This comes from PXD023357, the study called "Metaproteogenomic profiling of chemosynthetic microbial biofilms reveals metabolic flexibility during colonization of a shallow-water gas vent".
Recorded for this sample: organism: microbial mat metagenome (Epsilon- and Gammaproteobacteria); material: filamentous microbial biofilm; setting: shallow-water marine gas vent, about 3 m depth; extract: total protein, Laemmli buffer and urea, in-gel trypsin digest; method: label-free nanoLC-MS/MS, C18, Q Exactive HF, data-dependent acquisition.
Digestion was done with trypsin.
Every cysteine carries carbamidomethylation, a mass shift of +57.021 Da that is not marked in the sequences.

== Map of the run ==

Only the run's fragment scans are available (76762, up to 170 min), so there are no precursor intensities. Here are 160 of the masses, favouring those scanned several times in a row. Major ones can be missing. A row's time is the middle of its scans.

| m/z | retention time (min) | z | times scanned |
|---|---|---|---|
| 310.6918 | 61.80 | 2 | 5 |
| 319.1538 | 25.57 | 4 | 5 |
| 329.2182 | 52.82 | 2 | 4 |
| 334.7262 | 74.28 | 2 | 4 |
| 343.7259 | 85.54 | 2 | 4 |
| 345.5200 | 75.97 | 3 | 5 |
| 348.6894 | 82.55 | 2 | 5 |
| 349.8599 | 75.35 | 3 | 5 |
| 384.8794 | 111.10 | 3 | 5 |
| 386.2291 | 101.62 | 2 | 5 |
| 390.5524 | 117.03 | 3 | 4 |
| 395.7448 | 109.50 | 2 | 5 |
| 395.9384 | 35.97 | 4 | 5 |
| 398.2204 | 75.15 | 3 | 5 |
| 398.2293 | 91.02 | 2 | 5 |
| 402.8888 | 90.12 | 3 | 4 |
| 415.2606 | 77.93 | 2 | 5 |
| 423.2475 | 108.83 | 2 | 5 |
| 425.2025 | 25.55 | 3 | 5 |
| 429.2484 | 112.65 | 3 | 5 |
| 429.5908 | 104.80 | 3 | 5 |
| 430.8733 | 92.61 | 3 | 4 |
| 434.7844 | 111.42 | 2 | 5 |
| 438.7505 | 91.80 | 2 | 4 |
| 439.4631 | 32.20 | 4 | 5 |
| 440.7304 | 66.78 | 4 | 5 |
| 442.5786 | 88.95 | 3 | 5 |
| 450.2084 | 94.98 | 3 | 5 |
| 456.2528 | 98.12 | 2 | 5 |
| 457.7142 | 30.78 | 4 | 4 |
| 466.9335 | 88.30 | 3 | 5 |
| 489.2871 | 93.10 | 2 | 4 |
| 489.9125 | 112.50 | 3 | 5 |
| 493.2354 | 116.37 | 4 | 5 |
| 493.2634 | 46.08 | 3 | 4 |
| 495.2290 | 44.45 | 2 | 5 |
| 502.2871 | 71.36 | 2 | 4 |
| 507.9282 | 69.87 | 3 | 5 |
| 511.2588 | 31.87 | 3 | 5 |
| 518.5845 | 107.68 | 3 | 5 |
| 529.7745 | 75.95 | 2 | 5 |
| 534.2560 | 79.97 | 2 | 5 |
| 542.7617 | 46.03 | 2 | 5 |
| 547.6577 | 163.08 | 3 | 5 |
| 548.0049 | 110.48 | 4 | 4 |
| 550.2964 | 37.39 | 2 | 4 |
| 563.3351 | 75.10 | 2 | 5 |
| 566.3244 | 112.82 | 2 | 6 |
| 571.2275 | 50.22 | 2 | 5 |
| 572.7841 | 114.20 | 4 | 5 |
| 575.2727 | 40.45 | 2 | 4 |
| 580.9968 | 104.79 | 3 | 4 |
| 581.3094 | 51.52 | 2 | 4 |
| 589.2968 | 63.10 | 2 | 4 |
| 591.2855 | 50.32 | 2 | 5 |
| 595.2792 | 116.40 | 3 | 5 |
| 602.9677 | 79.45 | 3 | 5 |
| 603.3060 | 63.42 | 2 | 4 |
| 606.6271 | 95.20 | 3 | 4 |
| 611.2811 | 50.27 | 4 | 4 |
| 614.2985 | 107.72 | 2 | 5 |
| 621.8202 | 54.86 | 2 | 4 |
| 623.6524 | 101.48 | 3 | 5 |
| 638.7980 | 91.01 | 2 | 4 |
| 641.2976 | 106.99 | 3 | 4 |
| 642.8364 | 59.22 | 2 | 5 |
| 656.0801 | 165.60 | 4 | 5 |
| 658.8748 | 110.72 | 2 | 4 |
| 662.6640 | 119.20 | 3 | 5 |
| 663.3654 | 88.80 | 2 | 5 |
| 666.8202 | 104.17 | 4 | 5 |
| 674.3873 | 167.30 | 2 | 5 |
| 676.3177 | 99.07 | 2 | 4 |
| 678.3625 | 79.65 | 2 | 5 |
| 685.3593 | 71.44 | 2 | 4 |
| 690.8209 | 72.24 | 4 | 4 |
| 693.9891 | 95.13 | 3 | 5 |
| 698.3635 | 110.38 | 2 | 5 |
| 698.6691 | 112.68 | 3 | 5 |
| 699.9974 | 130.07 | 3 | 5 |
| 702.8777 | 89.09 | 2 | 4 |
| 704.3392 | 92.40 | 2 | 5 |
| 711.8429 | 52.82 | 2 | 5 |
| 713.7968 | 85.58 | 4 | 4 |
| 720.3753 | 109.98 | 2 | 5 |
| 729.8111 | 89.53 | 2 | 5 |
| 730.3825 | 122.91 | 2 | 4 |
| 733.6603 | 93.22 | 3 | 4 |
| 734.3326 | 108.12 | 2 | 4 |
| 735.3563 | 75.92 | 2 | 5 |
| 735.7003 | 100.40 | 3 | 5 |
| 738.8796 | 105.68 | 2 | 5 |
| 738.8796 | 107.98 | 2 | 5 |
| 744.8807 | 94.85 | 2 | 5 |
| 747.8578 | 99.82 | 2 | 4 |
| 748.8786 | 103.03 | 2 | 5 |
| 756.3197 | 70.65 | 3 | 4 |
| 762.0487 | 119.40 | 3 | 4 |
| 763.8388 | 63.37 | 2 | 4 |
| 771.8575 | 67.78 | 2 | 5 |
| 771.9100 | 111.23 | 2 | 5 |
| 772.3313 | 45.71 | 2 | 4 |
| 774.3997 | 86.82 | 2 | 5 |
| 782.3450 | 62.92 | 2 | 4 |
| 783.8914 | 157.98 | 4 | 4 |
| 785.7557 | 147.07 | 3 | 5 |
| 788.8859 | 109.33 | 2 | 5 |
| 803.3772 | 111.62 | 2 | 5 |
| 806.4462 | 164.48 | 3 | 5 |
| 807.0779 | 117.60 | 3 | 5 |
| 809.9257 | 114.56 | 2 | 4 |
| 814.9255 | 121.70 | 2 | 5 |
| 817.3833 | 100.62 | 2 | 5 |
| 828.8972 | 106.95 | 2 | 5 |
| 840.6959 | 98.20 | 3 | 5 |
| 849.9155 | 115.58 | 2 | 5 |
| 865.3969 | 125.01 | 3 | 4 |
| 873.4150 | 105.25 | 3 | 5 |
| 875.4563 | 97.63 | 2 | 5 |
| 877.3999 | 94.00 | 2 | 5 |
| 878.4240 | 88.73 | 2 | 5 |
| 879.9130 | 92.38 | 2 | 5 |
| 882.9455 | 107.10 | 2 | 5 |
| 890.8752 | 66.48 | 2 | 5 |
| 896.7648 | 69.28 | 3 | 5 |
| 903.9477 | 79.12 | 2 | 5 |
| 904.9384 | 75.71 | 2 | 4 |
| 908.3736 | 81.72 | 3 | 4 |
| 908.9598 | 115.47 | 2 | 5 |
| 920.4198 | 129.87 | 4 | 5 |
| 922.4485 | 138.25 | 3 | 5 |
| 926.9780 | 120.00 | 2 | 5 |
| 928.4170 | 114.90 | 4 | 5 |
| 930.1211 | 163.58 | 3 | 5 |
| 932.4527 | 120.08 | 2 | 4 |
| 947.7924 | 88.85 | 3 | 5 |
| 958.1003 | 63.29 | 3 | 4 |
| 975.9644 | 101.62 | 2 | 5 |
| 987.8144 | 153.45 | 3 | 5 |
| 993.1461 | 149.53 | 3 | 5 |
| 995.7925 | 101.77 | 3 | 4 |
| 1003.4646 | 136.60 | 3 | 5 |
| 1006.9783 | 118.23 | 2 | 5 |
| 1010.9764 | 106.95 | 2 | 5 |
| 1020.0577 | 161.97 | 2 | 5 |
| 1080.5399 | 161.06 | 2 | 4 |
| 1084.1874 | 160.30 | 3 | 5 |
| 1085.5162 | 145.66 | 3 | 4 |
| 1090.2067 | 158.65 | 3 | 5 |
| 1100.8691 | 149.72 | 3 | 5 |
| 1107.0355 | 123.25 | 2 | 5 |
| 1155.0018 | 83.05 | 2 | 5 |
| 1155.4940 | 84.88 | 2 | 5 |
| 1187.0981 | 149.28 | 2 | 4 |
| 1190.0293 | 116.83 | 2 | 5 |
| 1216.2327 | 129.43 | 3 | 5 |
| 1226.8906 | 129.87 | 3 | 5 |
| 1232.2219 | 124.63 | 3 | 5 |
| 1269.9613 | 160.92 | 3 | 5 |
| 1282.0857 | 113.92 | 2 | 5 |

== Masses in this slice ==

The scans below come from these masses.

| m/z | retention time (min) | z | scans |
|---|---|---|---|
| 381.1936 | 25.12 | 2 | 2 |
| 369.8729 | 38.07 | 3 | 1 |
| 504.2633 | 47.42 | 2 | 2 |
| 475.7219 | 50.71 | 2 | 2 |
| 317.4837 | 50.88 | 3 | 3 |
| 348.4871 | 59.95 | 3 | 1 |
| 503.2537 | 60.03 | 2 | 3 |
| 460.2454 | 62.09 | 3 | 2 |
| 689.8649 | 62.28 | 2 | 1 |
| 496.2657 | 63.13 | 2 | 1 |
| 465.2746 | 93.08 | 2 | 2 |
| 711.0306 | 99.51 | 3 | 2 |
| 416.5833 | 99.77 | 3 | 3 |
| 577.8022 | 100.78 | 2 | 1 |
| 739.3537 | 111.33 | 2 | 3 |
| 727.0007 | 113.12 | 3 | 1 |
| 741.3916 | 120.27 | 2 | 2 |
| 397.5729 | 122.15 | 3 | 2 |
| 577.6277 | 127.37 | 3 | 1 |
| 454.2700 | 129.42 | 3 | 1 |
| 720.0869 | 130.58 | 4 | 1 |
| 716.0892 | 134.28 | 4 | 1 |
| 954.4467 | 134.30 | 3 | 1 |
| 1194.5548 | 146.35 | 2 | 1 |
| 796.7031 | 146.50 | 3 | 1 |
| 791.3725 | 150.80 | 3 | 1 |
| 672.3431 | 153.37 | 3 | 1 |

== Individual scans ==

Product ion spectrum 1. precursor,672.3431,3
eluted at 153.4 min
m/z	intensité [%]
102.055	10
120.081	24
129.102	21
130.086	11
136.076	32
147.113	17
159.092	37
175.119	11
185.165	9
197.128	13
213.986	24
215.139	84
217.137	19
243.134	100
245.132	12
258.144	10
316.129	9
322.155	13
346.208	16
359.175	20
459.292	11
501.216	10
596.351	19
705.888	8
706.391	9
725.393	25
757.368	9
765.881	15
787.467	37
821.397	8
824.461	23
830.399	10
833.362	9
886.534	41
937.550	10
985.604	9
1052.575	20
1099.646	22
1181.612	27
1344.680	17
Interpretation: LEIEWYEDLVEHIAQK
How sure: confident, 99%
Other possibilities: nothing close
Interpreted peaks:
mz,ion
102.055,Imm-E
129.102,y1-18
130.086,y1-17
136.076,Imm-Y
147.113,y1
159.092,Imm-W
215.139,a2
243.134,b2
258.144,y2-17
316.129,internal EW
346.208,y3
459.292,y4
596.351,y5
725.393,y6
757.368,y12-17(2+)
765.881,y12(2+)
821.397,y13-18(2+)
824.461,y7
830.399,y13(2+)
937.550,y8
1052.575,y9
1181.612,y10
1344.680,y11

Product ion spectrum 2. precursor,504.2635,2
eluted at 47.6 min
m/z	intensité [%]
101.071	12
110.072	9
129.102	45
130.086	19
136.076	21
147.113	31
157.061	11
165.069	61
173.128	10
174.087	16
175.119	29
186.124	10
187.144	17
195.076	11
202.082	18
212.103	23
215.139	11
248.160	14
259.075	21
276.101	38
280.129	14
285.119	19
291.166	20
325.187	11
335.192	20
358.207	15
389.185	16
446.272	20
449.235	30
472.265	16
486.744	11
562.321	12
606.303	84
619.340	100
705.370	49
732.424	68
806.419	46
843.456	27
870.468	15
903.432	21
Interpretation: M[Oxidation]QLGINSTK
How sure: confident, 99%
Other possibilities: nothing close
Interpreted peaks:
mz,ion
101.071,Imm-Q
129.102,y1-18
130.086,y1-17
147.113,y1
212.103,b2-64
248.160,y2
259.075,b2-17
276.101,b2
325.187,b3-64
335.192,y3
389.185,b3
449.235,y4
472.265,p-64(2+)
562.321,y5
619.340,y6
732.424,y7
843.456,y8-17

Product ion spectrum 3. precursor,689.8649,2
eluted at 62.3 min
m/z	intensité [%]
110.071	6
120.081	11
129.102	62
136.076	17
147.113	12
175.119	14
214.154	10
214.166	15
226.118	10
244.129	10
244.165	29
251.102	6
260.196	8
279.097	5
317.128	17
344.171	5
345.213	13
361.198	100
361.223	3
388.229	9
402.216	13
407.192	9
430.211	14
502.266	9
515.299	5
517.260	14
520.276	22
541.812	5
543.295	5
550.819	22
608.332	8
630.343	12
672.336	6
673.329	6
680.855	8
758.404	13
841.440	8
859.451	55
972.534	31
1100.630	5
Interpretation: YDKLTQLGDTPK
How sure: confident, 99%
Other possibilities: nothing close
Interpreted peaks:
mz,ion
129.102,y1-18
136.076,Imm-Y
147.113,y1
244.129,internal DK
244.165,y2
251.102,a2
279.097,b2
345.213,y3
407.192,b3
502.266,b4-18
517.260,y5
520.276,b4
541.812,y10-18(2+)
550.819,y10(2+)
608.332,y11(2+)
630.343,y6
680.855,p-18(2+)
758.404,y7
841.440,y8-18
859.451,y8
972.534,y9
1100.630,y10

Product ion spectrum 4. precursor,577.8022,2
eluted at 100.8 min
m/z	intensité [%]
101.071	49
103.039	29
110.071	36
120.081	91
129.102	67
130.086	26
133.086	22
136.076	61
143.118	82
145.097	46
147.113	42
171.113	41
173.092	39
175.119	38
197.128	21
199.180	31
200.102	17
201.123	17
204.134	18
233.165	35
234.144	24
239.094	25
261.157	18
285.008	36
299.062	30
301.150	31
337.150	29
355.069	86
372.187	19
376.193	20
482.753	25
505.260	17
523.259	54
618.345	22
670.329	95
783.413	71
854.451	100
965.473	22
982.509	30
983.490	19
Interpretation: TAQALFFNSR
How sure: confident, 99%
Other possibilities: nothing close
Interpreted peaks:
mz,ion
101.071,Imm-Q
120.081,Imm-F
145.097,a2
173.092,b2
175.119,y1
200.102,internal AQ
233.165,internal LF-28
261.157,internal LF
301.150,b3
372.187,b4
376.193,y3
482.753,y8-18(2+)
523.259,y4
670.329,y5
783.413,y6
854.451,y7
982.509,y8

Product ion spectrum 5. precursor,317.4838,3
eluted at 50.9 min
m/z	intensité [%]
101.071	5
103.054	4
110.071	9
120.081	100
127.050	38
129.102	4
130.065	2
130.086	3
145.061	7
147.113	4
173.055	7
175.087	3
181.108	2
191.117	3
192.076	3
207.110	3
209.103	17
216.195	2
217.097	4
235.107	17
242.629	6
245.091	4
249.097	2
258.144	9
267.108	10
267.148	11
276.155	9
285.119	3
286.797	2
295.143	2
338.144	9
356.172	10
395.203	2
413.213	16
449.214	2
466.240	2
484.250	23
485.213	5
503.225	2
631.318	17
Interpretation: GDFFAHEK
How sure: confident, 99%
Other possibilities: nothing close
Interpreted peaks:
mz,ion
110.071,Imm-H
120.081,Imm-F
129.102,y1-18
130.086,y1-17
145.061,a2
147.113,y1
173.055,b2
181.108,internal AH-28
207.110,y3(2+)
209.103,internal AH
242.629,y4(2+)
249.097,internal HE-18
258.144,y2-18
267.108,internal HE
267.148,internal FF-28
276.155,y2
295.143,internal FF
338.144,b6(2+)
356.172,internal FAH
395.203,y3-18
413.213,y3
466.240,y4-18
484.250,y4
485.213,internal FAHE
631.318,y5

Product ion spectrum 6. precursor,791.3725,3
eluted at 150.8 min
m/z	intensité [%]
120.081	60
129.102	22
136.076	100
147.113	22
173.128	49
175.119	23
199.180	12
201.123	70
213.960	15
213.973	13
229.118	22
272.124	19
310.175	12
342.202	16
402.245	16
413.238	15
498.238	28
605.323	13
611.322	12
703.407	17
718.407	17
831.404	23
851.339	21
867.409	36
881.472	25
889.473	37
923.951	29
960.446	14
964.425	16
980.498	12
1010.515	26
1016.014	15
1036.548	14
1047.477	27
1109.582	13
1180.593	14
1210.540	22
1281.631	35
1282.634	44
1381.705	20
Interpretation: SGYLDEADIVVYSEGYLGMYK
How sure: confident, 99%
Other possibilities: nothing close
Interpreted peaks:
mz,ion
129.102,y1-18
136.076,Imm-Y
147.113,y1
310.175,y2
498.238,y4
611.322,y5
831.404,y7
851.339,b8
960.446,y8
964.425,b9
1047.477,y9
1210.540,y10

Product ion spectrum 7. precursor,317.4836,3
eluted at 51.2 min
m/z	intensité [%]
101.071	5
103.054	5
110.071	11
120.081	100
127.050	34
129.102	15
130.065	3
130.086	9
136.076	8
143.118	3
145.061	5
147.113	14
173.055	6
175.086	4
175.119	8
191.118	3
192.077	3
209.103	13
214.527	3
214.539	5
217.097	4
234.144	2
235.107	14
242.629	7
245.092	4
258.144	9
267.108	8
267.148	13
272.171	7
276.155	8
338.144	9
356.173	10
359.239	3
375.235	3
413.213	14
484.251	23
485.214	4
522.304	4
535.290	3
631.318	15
Same precursor as scan 5 and at about the same time. Recurring here: that scan's b2, b6(2+), y1, y2, y3, y4, y4(2+) and y5.
Interpretation: GDFFAHEK
How sure: confident, 99%
Other possibilities: nothing close
Interpreted peaks:
mz,ion
110.071,Imm-H
120.081,Imm-F
129.102,y1-18
130.086,y1-17
145.061,a2
147.113,y1
173.055,b2
209.103,internal AH
242.629,y4(2+)
258.144,y2-18
267.108,internal HE
276.155,y2
338.144,b6(2+)
356.173,internal FAH
413.213,y3
484.251,y4
485.214,internal FAHE
631.318,y5

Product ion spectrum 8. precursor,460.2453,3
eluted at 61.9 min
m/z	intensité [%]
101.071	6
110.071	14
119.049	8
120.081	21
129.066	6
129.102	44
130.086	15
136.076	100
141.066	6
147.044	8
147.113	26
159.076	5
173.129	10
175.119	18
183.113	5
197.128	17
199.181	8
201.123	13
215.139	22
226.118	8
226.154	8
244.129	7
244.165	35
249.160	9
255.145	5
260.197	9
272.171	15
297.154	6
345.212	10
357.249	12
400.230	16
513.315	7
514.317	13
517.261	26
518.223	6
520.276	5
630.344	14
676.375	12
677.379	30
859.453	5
Same neutral mass as scan 3, at another charge and at about the same time. Recurring here: scan 3's b4, y1, y2, y3, y5, y6 and y8.
Interpretation: YDKLTQLGDTPK
How sure: confident, 99%
Other possibilities: nothing close
Interpreted peaks:
mz,ion
101.071,Imm-Q
129.102,y1-18
130.086,y1-17
136.076,Imm-Y
147.113,y1
226.154,y2-18
244.165,y2
345.212,y3
517.261,y5
520.276,b4
630.344,y6
859.453,y8

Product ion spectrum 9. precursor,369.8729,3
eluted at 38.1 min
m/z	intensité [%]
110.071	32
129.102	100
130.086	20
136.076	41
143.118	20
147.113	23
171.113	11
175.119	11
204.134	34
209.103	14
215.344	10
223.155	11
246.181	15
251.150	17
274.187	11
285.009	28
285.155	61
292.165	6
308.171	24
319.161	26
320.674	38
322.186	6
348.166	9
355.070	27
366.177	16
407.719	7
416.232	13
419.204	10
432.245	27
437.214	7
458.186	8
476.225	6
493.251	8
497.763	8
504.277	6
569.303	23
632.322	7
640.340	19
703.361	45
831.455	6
Interpretation: LYKAEQEVK
How sure: confident, 98%
Other possibilities: nothing close
Interpreted peaks:
mz,ion
129.102,y1-18
130.086,y1-17
136.076,Imm-Y
147.113,y1
246.181,y2
407.719,y7-17(2+)
416.232,y7(2+)
458.186,internal AEQE
497.763,y8(2+)
632.322,y5
703.361,y6
831.455,y7

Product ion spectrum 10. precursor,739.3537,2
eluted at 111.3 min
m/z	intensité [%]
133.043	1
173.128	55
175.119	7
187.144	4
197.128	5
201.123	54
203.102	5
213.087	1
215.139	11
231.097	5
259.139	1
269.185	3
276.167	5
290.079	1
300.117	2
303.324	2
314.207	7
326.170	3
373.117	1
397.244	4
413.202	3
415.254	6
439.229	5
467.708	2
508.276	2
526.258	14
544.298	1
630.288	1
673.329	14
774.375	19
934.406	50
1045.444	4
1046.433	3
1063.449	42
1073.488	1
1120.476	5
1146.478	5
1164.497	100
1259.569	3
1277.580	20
Interpretation: SLITQ[Deamidated]CTFSYTR
How sure: confident, 99%
Other possibilities: nothing close
Interpreted peaks:
mz,ion
133.043,Imm-C(cam)
173.128,a2
175.119,y1
187.144,internal IT-28
197.128,internal IT-18
201.123,b2
203.102,internal TQ[Deamidated]-28
213.087,internal TQ[Deamidated]-18
215.139,internal IT
231.097,internal TQ[Deamidated]
259.139,y2-17
276.167,y2
290.079,internal Q[Deamidated]C
314.207,b3
397.244,b4-18
415.254,b4
439.229,y3
467.708,y7(2+)
526.258,y4
544.298,b5
630.288,y10-18(2+)
673.329,y5
774.375,y6
934.406,y7
1045.444,y8-18
1063.449,y8
1146.478,y9-18
1164.497,y9
1259.569,y10-18
1277.580,y10

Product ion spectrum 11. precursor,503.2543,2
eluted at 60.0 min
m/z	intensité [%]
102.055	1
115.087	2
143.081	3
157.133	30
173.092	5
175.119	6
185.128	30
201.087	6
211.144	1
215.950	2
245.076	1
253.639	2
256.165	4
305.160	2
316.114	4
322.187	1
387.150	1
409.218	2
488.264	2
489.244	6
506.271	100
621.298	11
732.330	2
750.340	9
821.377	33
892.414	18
Interpretation: LAAEDPSFR
How sure: confident, 99%
Other possibilities: nothing close
Interpreted peaks:
mz,ion
102.055,Imm-E
115.087,internal AA-28
143.081,internal AA
157.133,a2
173.092,internal AE-28
175.119,y1
185.128,b2
201.087,internal AE
245.076,internal ED
253.639,y4(2+)
256.165,b3
305.160,y2-17
316.114,internal AED
322.187,y2
387.150,internal AAED
409.218,y3
488.264,y4-18
489.244,y4-17
506.271,y4
621.298,y5
732.330,y6-18
750.340,y6
821.377,y7
892.414,y8

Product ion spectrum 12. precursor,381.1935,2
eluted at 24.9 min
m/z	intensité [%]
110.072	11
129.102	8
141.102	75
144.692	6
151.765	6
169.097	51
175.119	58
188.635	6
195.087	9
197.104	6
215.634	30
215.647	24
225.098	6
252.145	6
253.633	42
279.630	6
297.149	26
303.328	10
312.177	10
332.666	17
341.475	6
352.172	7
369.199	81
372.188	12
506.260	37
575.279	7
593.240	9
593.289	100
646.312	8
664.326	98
Interpretation: PASHGHR
How sure: confident, 99%
Other possibilities: nothing close
Interpreted peaks:
mz,ion
110.072,Imm-H
141.102,a2
169.097,b2
175.119,y1
195.087,internal HG
197.104,internal SH-28
225.098,internal SH
253.633,y4(2+)
297.149,y5(2+)
312.177,y2
332.666,y6(2+)
352.172,y3-17
369.199,y3
372.188,p-18(2+)
506.260,y4
575.279,y5-18
593.289,y5
646.312,y6-18
664.326,y6

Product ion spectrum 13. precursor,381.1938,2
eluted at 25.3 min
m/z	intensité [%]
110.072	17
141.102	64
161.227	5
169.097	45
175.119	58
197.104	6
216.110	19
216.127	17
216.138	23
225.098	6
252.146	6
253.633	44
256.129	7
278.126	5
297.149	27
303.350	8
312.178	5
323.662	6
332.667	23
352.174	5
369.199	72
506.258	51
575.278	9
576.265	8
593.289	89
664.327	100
The same precursor as scan 12 and at about the same time. Recurring here: scan 12's y2, y3, y4, y4(2+), y5, y5(2+), y6 and y6(2+).
Interpretation: PASHGHR
How sure: confident, 99%
Other possibilities: nothing close
Interpreted peaks:
mz,ion
110.072,Imm-H
141.102,a2
169.097,b2
175.119,y1
197.104,internal SH-28
225.098,internal SH
253.633,y4(2+)
256.129,b3
297.149,y5(2+)
312.178,y2
323.662,y6-18(2+)
332.667,y6(2+)
352.174,y3-17
369.199,y3
506.258,y4
575.278,y5-18
576.265,y5-17
593.289,y5
664.327,y6

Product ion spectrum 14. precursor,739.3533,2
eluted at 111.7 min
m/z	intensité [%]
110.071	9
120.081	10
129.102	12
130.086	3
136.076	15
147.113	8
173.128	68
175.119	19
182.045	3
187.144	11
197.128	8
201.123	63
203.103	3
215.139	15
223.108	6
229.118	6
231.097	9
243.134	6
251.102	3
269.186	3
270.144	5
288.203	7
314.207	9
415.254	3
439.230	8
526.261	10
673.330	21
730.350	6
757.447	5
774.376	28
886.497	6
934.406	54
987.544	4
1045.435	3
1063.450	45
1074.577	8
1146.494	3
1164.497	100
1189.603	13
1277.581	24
The same precursor as scan 10 and at about the same time. Shared peaks include that scan's y3, y4, y5, y6, y7, y8, y9 and y10.
Interpretation: SLITQ[Deamidated]CTFSYTR
How sure: confident, 99%
Other possibilities: nothing close
Interpreted peaks:
mz,ion
120.081,Imm-F
136.076,Imm-Y
173.128,a2
175.119,y1
187.144,internal IT-28
197.128,internal IT-18
201.123,b2
203.103,internal TQ[Deamidated]-28
215.139,internal IT
223.108,internal SY-28
231.097,internal TQ[Deamidated]
251.102,internal SY
314.207,b3
415.254,b4
439.230,y3
526.261,y4
673.330,y5
730.350,p-18(2+)
774.376,y6
934.406,y7
1045.435,y8-18
1063.450,y8
1146.494,y9-18
1164.497,y9
1277.581,y10

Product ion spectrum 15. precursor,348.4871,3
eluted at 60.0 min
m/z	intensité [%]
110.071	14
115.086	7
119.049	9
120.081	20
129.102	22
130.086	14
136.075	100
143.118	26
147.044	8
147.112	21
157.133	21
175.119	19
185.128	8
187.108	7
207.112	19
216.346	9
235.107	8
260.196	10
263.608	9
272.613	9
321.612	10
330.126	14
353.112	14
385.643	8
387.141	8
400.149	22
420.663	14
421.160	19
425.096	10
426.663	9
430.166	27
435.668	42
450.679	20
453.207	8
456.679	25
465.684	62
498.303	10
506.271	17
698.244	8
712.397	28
Compared with scan 11, this peptide measures about 37.95 Da heavier. Shared peaks include that scan's b2, y1 and y4.
Interpretation: LAAEDPSFR + a calcium ion in place of two protons (+37.947 Da) (site open)
How sure: fairly confident, 90%
Other possibilities: nothing close
Interpreted peaks:
mz,ion
120.081,Imm-F
157.133,a2
175.119,y1
185.128,b2
321.612,y5-17(2+)
330.126,y5(2+)
385.643,y6-18(2+)
421.160,y7-18(2+)
425.096,internal AAED[Cation:Ca]
430.166,y7(2+)
456.679,y8-18(2+)
465.684,y8(2+)
506.271,y4

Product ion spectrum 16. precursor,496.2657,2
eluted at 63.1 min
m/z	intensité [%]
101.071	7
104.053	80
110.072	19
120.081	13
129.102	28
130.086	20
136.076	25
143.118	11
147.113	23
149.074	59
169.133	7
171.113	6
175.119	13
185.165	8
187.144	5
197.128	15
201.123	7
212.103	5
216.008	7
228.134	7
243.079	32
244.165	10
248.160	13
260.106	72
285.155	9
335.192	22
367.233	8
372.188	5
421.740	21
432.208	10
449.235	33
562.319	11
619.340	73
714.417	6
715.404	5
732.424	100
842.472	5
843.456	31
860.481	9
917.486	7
Compared with scan 2, this peptide measures about 16.00 Da lighter. The peaks in common include that scan's y1, y2, y3, y4, y5, y6 and y7. Moved by the same mass: scan 2's b2 to 260.106.
Interpretation: MQLGINSTK
How sure: confident, 99%
Other possibilities: nothing close
Interpreted peaks:
mz,ion
101.071,Imm-Q
104.053,Imm-M
129.102,y1-18
130.086,y1-17
143.118,internal LG-28
147.113,y1
171.113,internal LG
228.134,internal IN
243.079,b2-17
248.160,y2
260.106,b2
285.155,internal GIN
335.192,y3
372.188,internal GINS
421.740,y8-18(2+)
432.208,y4-17
449.235,y4
562.319,y5
619.340,y6
714.417,y7-18
715.404,y7-17
732.424,y7
842.472,y8-18
843.456,y8-17
860.481,y8

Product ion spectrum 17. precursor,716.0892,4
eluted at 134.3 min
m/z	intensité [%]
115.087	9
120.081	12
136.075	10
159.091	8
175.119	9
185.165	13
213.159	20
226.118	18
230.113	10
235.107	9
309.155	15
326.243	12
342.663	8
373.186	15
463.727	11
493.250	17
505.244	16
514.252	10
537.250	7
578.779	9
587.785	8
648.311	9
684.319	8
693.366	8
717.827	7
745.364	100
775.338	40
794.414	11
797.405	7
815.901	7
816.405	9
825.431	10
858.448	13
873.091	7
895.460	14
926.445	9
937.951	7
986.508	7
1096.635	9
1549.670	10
Interpretation: ARS[Formyl]GHFMETFIEDPQTQLPGTSMPR
How sure: doubtful, 35%
Other possibilities: nothing close
Interpreted peaks:
mz,ion
120.081,Imm-F
175.119,y1
226.118,internal PQ
230.113,internal QT
342.663,b6(2+)
373.186,y7(2+)
537.250,b5
648.311,y6
684.319,b6
717.827,b12(2+)
745.364,y7
775.338,b13(2+)
858.448,y8
986.508,y9
1549.670,b13

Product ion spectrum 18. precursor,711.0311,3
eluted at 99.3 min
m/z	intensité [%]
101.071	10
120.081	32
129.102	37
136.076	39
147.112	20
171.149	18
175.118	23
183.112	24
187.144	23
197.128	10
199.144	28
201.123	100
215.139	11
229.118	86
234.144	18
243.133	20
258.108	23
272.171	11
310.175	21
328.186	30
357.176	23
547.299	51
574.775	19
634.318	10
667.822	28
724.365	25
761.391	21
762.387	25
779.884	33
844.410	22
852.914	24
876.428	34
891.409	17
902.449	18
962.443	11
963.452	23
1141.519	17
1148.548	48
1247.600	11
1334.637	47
Interpretation: EVVVEQLSVNADEVKEESK
How sure: confident, 99%
Other possibilities: nothing close
Interpreted peaks:
mz,ion
101.071,Imm-Q
129.102,y1-18
147.112,y1
171.149,internal VV-28
199.144,internal VV
201.123,a2
229.118,b2
234.144,y2
258.108,internal EQ
310.175,b3-18
328.186,b3
357.176,internal VEQ
574.775,y10(2+)
667.822,y12(2+)
724.365,y13(2+)
779.884,y14-17(2+)
844.410,y15-17(2+)
852.914,y15(2+)
876.428,b16-17(2+)
902.449,y16(2+)
963.452,y8
1148.548,y10
1247.600,y11
1334.637,y12

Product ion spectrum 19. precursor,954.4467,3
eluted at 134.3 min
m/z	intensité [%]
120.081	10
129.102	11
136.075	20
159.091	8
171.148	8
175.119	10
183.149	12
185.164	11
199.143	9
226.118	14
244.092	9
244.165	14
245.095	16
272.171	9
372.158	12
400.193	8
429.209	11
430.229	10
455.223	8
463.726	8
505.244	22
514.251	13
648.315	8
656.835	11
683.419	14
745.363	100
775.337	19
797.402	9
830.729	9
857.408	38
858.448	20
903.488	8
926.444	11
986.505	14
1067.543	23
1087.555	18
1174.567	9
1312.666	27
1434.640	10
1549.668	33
Interpretation: ARS[Formyl]GHFMETFIEDPQTQLPGTSMPR
How sure: doubtful, 30%
Other possibilities: ARSGHFMET[Formyl]FIEDPQTQLPGTSMPR, doubtful, 5%
Interpreted peaks (best match):
mz,ion
120.081,Imm-F
175.119,y1
226.118,internal PQ
272.171,y2
400.193,b4
455.223,internal PQTQ
648.315,y6
656.835,y12(2+)
745.363,y7
775.337,b13(2+)
858.448,y8
986.505,y9
1087.555,y10
1312.666,y12
1434.640,b12
1549.668,b13

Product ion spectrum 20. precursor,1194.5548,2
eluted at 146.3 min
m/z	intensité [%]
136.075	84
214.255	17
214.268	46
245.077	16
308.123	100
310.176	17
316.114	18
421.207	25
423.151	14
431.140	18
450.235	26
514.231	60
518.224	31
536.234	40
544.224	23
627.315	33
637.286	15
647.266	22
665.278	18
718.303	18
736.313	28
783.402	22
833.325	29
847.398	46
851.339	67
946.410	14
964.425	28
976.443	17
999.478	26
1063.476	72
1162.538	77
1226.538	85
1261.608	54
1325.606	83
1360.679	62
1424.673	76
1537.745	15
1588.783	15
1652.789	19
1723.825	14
Compared with scan 6, the neutral mass is about 16.00 Da heavier. The peaks in common include that scan's b8, b9 and y2. Shifted by that mass: that scan's y4 to 514.231, y5 to 627.315, y7 to 847.398, y8 to 976.443, y10 to 1226.538.
Interpretation: SGYLDEADIVVYSEGYLGM[Oxidation]YK
How sure: confident, 99%
Other possibilities: nothing close
Interpreted peaks:
mz,ion
136.075,Imm-Y
245.077,internal DE
308.123,b3
310.176,y2
316.114,internal DEA
421.207,b4
431.140,internal DEAD
450.235,y4-64
514.231,y4
518.224,b5-18
536.234,b5
627.315,y5
647.266,b6-18
665.278,b6
718.303,b7-18
736.313,b7
783.402,y7-64
833.325,b8-18
847.398,y7
851.339,b8
946.410,b9-18
964.425,b9
976.443,y8
999.478,y9-64
1162.538,y10-64
1226.538,y10
1261.608,y11-64
1360.679,y12-64
1424.673,y12
1537.745,y13
1588.783,y14-64
1652.789,y14
1723.825,y15

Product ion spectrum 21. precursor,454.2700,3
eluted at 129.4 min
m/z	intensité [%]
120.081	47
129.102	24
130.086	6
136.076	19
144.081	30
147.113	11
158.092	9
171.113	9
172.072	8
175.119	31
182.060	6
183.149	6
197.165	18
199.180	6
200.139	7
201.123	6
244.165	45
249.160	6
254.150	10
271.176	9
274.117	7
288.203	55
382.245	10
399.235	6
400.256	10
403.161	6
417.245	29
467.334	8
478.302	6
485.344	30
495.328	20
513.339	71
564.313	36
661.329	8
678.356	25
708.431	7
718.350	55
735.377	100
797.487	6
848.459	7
Interpretation: KIASIIGNFELR
How sure: confident, 99%
Other possibilities: nothing close
Interpreted peaks:
mz,ion
120.081,Imm-F
158.092,y1-17
171.113,internal IG
172.072,internal GN
175.119,y1
201.123,internal SI
271.176,y2-17
288.203,y2
382.245,b4-18
399.235,y3-18
400.256,b4
417.245,y3
485.344,a5
495.328,b5-18
513.339,b5
564.313,y4
661.329,y5-17
678.356,y5
718.350,y6-17
735.377,y6
797.487,b8
848.459,y7

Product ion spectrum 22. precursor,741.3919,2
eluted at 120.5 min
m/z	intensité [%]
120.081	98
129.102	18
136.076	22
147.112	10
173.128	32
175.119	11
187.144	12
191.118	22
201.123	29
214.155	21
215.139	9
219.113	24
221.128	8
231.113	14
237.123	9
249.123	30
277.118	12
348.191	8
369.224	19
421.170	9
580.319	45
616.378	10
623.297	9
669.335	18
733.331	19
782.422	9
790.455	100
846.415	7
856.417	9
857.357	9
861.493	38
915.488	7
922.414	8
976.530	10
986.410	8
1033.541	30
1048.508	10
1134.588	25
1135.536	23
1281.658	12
Interpretation: SIFTGDAPIPNPPR
How sure: confident, 99%
Other possibilities: nothing close
Interpreted peaks:
mz,ion
120.081,Imm-F
173.128,a2
175.119,y1
201.123,b2
221.128,internal FT-28
231.113,internal FT-18
249.123,internal FT
348.191,b3
369.224,y3
421.170,internal FTGD
580.319,y5
790.455,y7
861.493,y8
1033.541,y10
1134.588,y11
1281.658,y12

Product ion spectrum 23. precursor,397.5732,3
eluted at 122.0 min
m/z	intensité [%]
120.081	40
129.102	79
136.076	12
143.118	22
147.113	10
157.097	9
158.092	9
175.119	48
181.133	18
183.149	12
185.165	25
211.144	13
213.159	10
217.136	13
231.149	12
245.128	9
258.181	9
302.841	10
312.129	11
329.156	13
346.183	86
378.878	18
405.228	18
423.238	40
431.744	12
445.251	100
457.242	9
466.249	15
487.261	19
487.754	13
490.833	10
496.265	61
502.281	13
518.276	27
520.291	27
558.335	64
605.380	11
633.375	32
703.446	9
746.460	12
Interpretation: KFFPILVGNR
How sure: confident, 99%
Other possibilities: nothing close
Interpreted peaks:
mz,ion
120.081,Imm-F
129.102,internal VG-28
157.097,internal VG
158.092,y1-17
175.119,y1
183.149,internal PI-28
185.165,internal LV-28
211.144,internal PI
213.159,internal LV
245.128,internal FP
329.156,y3-17
346.183,y3
405.228,b3-18
423.238,b3
445.251,y4
502.281,b4-18
520.291,b4
558.335,y5
605.380,a5
633.375,b5
746.460,b6

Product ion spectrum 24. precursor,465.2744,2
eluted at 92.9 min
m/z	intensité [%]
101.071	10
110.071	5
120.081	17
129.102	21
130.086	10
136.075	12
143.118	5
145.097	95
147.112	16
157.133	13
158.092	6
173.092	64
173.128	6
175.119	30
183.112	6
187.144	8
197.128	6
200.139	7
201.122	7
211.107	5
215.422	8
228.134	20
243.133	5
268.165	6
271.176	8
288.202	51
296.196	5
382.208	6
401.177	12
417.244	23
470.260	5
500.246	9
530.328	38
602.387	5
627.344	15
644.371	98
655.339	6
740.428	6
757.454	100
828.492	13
Interpretation: TALNIE[Methyl]VR
How sure: leaning, 80%
Other possibilities: nothing close
Interpreted peaks:
mz,ion
145.097,a2
158.092,y1-17
173.092,b2
175.119,y1
200.139,internal LN-28
228.134,internal LN
243.133,internal E[Methyl]V
268.165,b3-18
382.208,b4-18
417.244,y3
470.260,internal NIE[Methyl]V
530.328,y4
627.344,y5-17
644.371,y5
740.428,y6-17
757.454,y6
828.492,y7

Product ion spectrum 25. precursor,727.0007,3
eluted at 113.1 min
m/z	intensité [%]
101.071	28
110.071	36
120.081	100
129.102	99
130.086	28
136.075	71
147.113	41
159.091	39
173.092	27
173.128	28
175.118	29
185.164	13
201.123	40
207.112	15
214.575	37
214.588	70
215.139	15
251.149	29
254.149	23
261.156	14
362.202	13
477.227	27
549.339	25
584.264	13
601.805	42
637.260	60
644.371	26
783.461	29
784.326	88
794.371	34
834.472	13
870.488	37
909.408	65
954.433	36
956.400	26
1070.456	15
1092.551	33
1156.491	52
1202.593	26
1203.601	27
Interpretation: KYLNAGM[Oxidation]DISDGLFCDTNK selected as M+1
How sure: confident, 99%
Other possibilities: nothing close
Interpreted peaks:
mz,ion
120.081,Imm-F
129.102,y1-18
130.086,y1-17
136.075,Imm-Y
147.113,y1
173.092,y3-17(2+)
173.128,internal IS-28
201.123,internal IS
261.156,y2
362.202,y3
477.227,y4
637.260,y5
784.326,y6
909.408,b8
954.433,y8
1156.491,y10

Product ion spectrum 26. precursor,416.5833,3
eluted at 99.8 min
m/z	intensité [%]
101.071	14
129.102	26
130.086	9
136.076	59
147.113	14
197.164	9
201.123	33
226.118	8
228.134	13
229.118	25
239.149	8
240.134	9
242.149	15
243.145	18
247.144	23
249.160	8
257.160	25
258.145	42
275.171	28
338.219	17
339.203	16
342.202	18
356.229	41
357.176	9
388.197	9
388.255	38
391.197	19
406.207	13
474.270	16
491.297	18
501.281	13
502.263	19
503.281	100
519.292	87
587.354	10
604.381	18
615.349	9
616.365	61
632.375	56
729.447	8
Interpretation: KNIYIIDLQK
How sure: confident, 99%
Other possibilities: nothing close
Interpreted peaks:
mz,ion
101.071,Imm-Q
129.102,y1-18
130.086,y1-17
136.076,Imm-Y
147.113,y1
201.123,internal ID-28
226.118,b2-17
228.134,internal NI
229.118,internal ID
242.149,internal LQ
243.145,b2
257.160,y2-18
258.145,y2-17
275.171,y2
338.219,b3-18
339.203,b3-17
342.202,internal IID
356.229,b3
357.176,internal DLQ
388.255,y3
391.197,internal NIY
491.297,a4
501.281,b4-18
502.263,b4-17
503.281,y4
519.292,b4
604.381,a5
615.349,b5-17
616.365,y5
632.375,b5
729.447,y6

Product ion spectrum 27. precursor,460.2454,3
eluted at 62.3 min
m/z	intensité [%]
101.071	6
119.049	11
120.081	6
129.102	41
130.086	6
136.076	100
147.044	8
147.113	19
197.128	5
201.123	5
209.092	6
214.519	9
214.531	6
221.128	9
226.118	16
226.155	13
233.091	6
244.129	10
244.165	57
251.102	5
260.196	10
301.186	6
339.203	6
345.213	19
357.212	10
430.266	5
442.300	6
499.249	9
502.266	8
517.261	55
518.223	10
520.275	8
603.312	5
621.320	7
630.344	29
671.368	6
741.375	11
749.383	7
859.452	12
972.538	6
The same precursor as scan 8 and at about the same time. The peaks in common include scan 8's b4, y1, y2, y3, y5, y6 and y8.
Interpretation: YDKLTQLGDTPK
How sure: confident, 99%
Other possibilities: nothing close
Interpreted peaks:
mz,ion
101.071,Imm-Q
129.102,y1-18
130.086,y1-17
136.076,Imm-Y
147.113,y1
226.155,y2-18
244.129,internal DK
244.165,y2
251.102,a2
345.213,y3
357.212,internal DKL
499.249,y5-18
502.266,b4-18
517.261,y5
520.275,b4
603.312,b5-18
621.320,b5
630.344,y6
741.375,y7-17
749.383,b6
859.452,y8
972.538,y9

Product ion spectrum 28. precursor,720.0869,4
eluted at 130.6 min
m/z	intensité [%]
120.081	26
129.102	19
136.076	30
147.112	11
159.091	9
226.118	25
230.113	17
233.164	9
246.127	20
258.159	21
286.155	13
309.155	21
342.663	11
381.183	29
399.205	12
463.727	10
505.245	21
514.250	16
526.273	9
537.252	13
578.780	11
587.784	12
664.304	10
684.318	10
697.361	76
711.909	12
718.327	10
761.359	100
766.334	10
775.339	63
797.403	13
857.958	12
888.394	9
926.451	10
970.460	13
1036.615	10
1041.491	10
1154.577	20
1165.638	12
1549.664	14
Interpretation: ARS[Formyl]GHFMETFIEDPQTQLPGTSM[Oxidation]PR
How sure: doubtful, 30%
Other possibilities: [Formyl]-ARSGHFMETFIEDPQTQLPGTSM[Oxidation]PR, doubtful, 5%
Interpreted peaks (best match):
mz,ion
120.081,Imm-F
342.663,b6(2+)
381.183,y7(2+)
537.252,b5
664.304,y6
684.318,b6
697.361,y7-64
761.359,y7
766.334,b13-18(2+)
775.339,b13(2+)
1549.664,b13

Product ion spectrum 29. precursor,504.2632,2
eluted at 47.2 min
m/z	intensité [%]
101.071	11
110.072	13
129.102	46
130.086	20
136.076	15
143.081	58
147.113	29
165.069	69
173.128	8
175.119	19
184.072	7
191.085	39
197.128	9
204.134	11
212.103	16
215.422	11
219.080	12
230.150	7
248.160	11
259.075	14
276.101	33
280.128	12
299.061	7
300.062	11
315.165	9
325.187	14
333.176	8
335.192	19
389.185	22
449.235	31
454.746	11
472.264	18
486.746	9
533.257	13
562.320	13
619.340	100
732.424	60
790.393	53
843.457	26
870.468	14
The same precursor as scan 2 and at about the same time. Recurring here: scan 2's b3, y1, y2, y3, y4, y5, y6 and y7.
Interpretation: M[Oxidation]QLGINSTK
How sure: confident, 99%
Other possibilities: nothing close
Interpreted peaks:
mz,ion
101.071,Imm-Q
129.102,y1-18
130.086,y1-17
147.113,y1
212.103,b2-64
230.150,y2-18
248.160,y2
259.075,b2-17
276.101,b2
315.165,internal INS
325.187,b3-64
335.192,y3
389.185,b3
449.235,y4
472.264,p-64(2+)
562.320,y5
619.340,y6
732.424,y7
843.457,y8-17

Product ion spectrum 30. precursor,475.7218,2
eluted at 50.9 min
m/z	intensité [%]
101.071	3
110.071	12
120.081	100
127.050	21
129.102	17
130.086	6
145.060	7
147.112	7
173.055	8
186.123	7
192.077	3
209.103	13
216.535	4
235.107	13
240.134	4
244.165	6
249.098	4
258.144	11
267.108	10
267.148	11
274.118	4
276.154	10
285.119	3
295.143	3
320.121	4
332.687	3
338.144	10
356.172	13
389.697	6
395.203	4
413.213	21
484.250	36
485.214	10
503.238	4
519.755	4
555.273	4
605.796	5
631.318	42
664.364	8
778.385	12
Same neutral mass as scan 7, at another charge and at about the same time. Shared peaks include that scan's b2, b6(2+), y1, y2, y3, y4 and y5.
Interpretation: GDFFAHEK
How sure: confident, 98%
Other possibilities: nothing close
Interpreted peaks:
mz,ion
110.071,Imm-H
120.081,Imm-F
129.102,y1-18
130.086,y1-17
145.060,a2
147.112,y1
173.055,b2
209.103,internal AH
249.098,internal HE-18
258.144,y2-18
267.108,internal HE
267.148,internal FF-28
276.154,y2
295.143,internal FF
320.121,b3
338.144,b6(2+)
356.172,internal FAH
389.697,y6(2+)
395.203,y3-18
413.213,y3
484.250,y4
485.214,internal FAHE
503.238,internal FFAH
631.318,y5
778.385,y6

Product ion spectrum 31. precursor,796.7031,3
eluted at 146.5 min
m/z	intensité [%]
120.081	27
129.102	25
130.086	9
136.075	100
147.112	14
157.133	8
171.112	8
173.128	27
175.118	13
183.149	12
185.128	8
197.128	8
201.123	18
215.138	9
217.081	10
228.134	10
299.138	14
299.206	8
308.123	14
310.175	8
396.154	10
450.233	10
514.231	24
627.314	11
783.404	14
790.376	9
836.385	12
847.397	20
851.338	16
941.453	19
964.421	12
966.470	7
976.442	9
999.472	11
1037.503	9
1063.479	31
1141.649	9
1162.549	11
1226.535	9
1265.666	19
The same neutral mass as scan 20, at another charge and at about the same time. The peaks in common include scan 20's b8, b9, y2, y4, y5, y7, y8 and y10.
Interpretation: SGYLDEADIVVYSEGYLGM[Oxidation]YK
How sure: confident, 99%
Other possibilities: nothing close
Interpreted peaks:
mz,ion
129.102,y1-18
130.086,y1-17
136.075,Imm-Y
147.112,y1
171.112,internal LG
217.081,internal SE
308.123,b3
310.175,y2
450.233,y4-64
514.231,y4
627.314,y5
783.404,y7-64
790.376,y6
847.397,y7
851.338,b8
964.421,b9
976.442,y8
999.472,y9-64
1162.549,b11
1226.535,y10

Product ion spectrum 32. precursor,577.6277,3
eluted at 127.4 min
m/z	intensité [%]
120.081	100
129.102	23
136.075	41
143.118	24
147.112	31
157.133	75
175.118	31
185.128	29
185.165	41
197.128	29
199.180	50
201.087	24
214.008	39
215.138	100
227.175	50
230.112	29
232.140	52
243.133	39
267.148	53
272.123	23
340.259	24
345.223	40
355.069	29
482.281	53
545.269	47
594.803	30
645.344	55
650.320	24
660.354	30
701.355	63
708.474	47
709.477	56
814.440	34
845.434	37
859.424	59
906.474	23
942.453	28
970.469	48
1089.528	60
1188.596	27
Interpretation: ELATQVSDELYHLGR
How sure: confident, 99%
Other possibilities: nothing close
Interpreted peaks:
mz,ion
136.075,Imm-Y
175.118,y1
215.138,a2
232.140,y2
243.133,b2
345.223,y3
482.281,y4
545.269,y9(2+)
594.803,y10(2+)
645.344,y5
650.320,y11-17(2+)
1089.528,y9
1188.596,y10

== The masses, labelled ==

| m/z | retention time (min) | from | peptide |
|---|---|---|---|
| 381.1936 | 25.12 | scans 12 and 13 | PASHGHR |
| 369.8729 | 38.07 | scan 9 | LYKAEQEVK |
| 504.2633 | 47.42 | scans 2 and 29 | M[Oxidation]QLGINSTK |
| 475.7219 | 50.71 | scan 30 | GDFFAHEK |
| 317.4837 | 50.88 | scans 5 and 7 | GDFFAHEK |
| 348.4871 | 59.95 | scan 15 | LAAEDPSFR plus a calcium ion in place of two protons (+37.947 Da), site not determined |
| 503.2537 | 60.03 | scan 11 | LAAEDPSFR |
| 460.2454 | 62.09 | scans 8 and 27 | YDKLTQLGDTPK |
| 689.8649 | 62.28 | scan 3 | YDKLTQLGDTPK |
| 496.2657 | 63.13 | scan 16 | MQLGINSTK |
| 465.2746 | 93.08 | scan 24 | TALNIE[Methyl]VR (uncertain) |
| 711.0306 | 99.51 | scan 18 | EVVVEQLSVNADEVKEESK |
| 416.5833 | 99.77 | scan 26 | KNIYIIDLQK |
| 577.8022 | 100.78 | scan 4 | TAQALFFNSR |
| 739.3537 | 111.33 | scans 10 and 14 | SLITQ[Deamidated]CTFSYTR |
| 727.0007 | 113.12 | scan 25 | KYLNAGM[Oxidation]DISDGLFCDTNK selected as M+1 |
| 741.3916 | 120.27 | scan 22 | SIFTGDAPIPNPPR |
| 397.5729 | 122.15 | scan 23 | KFFPILVGNR |
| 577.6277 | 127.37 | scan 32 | ELATQVSDELYHLGR |
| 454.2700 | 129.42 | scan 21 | KIASIIGNFELR |
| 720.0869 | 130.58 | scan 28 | ARS[Formyl]GHFMETFIEDPQTQLPGTSM[Oxidation]PR (only a guess) |
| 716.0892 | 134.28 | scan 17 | ARS[Formyl]GHFMETFIEDPQTQLPGTSMPR (only a guess) |
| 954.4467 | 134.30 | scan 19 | ARS[Formyl]GHFMETFIEDPQTQLPGTSMPR (only a guess) |
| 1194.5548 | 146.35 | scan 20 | SGYLDEADIVVYSEGYLGM[Oxidation]YK |
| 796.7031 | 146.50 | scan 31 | SGYLDEADIVVYSEGYLGM[Oxidation]YK |
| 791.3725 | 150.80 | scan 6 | SGYLDEADIVVYSEGYLGMYK |
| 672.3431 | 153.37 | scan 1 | LEIEWYEDLVEHIAQK |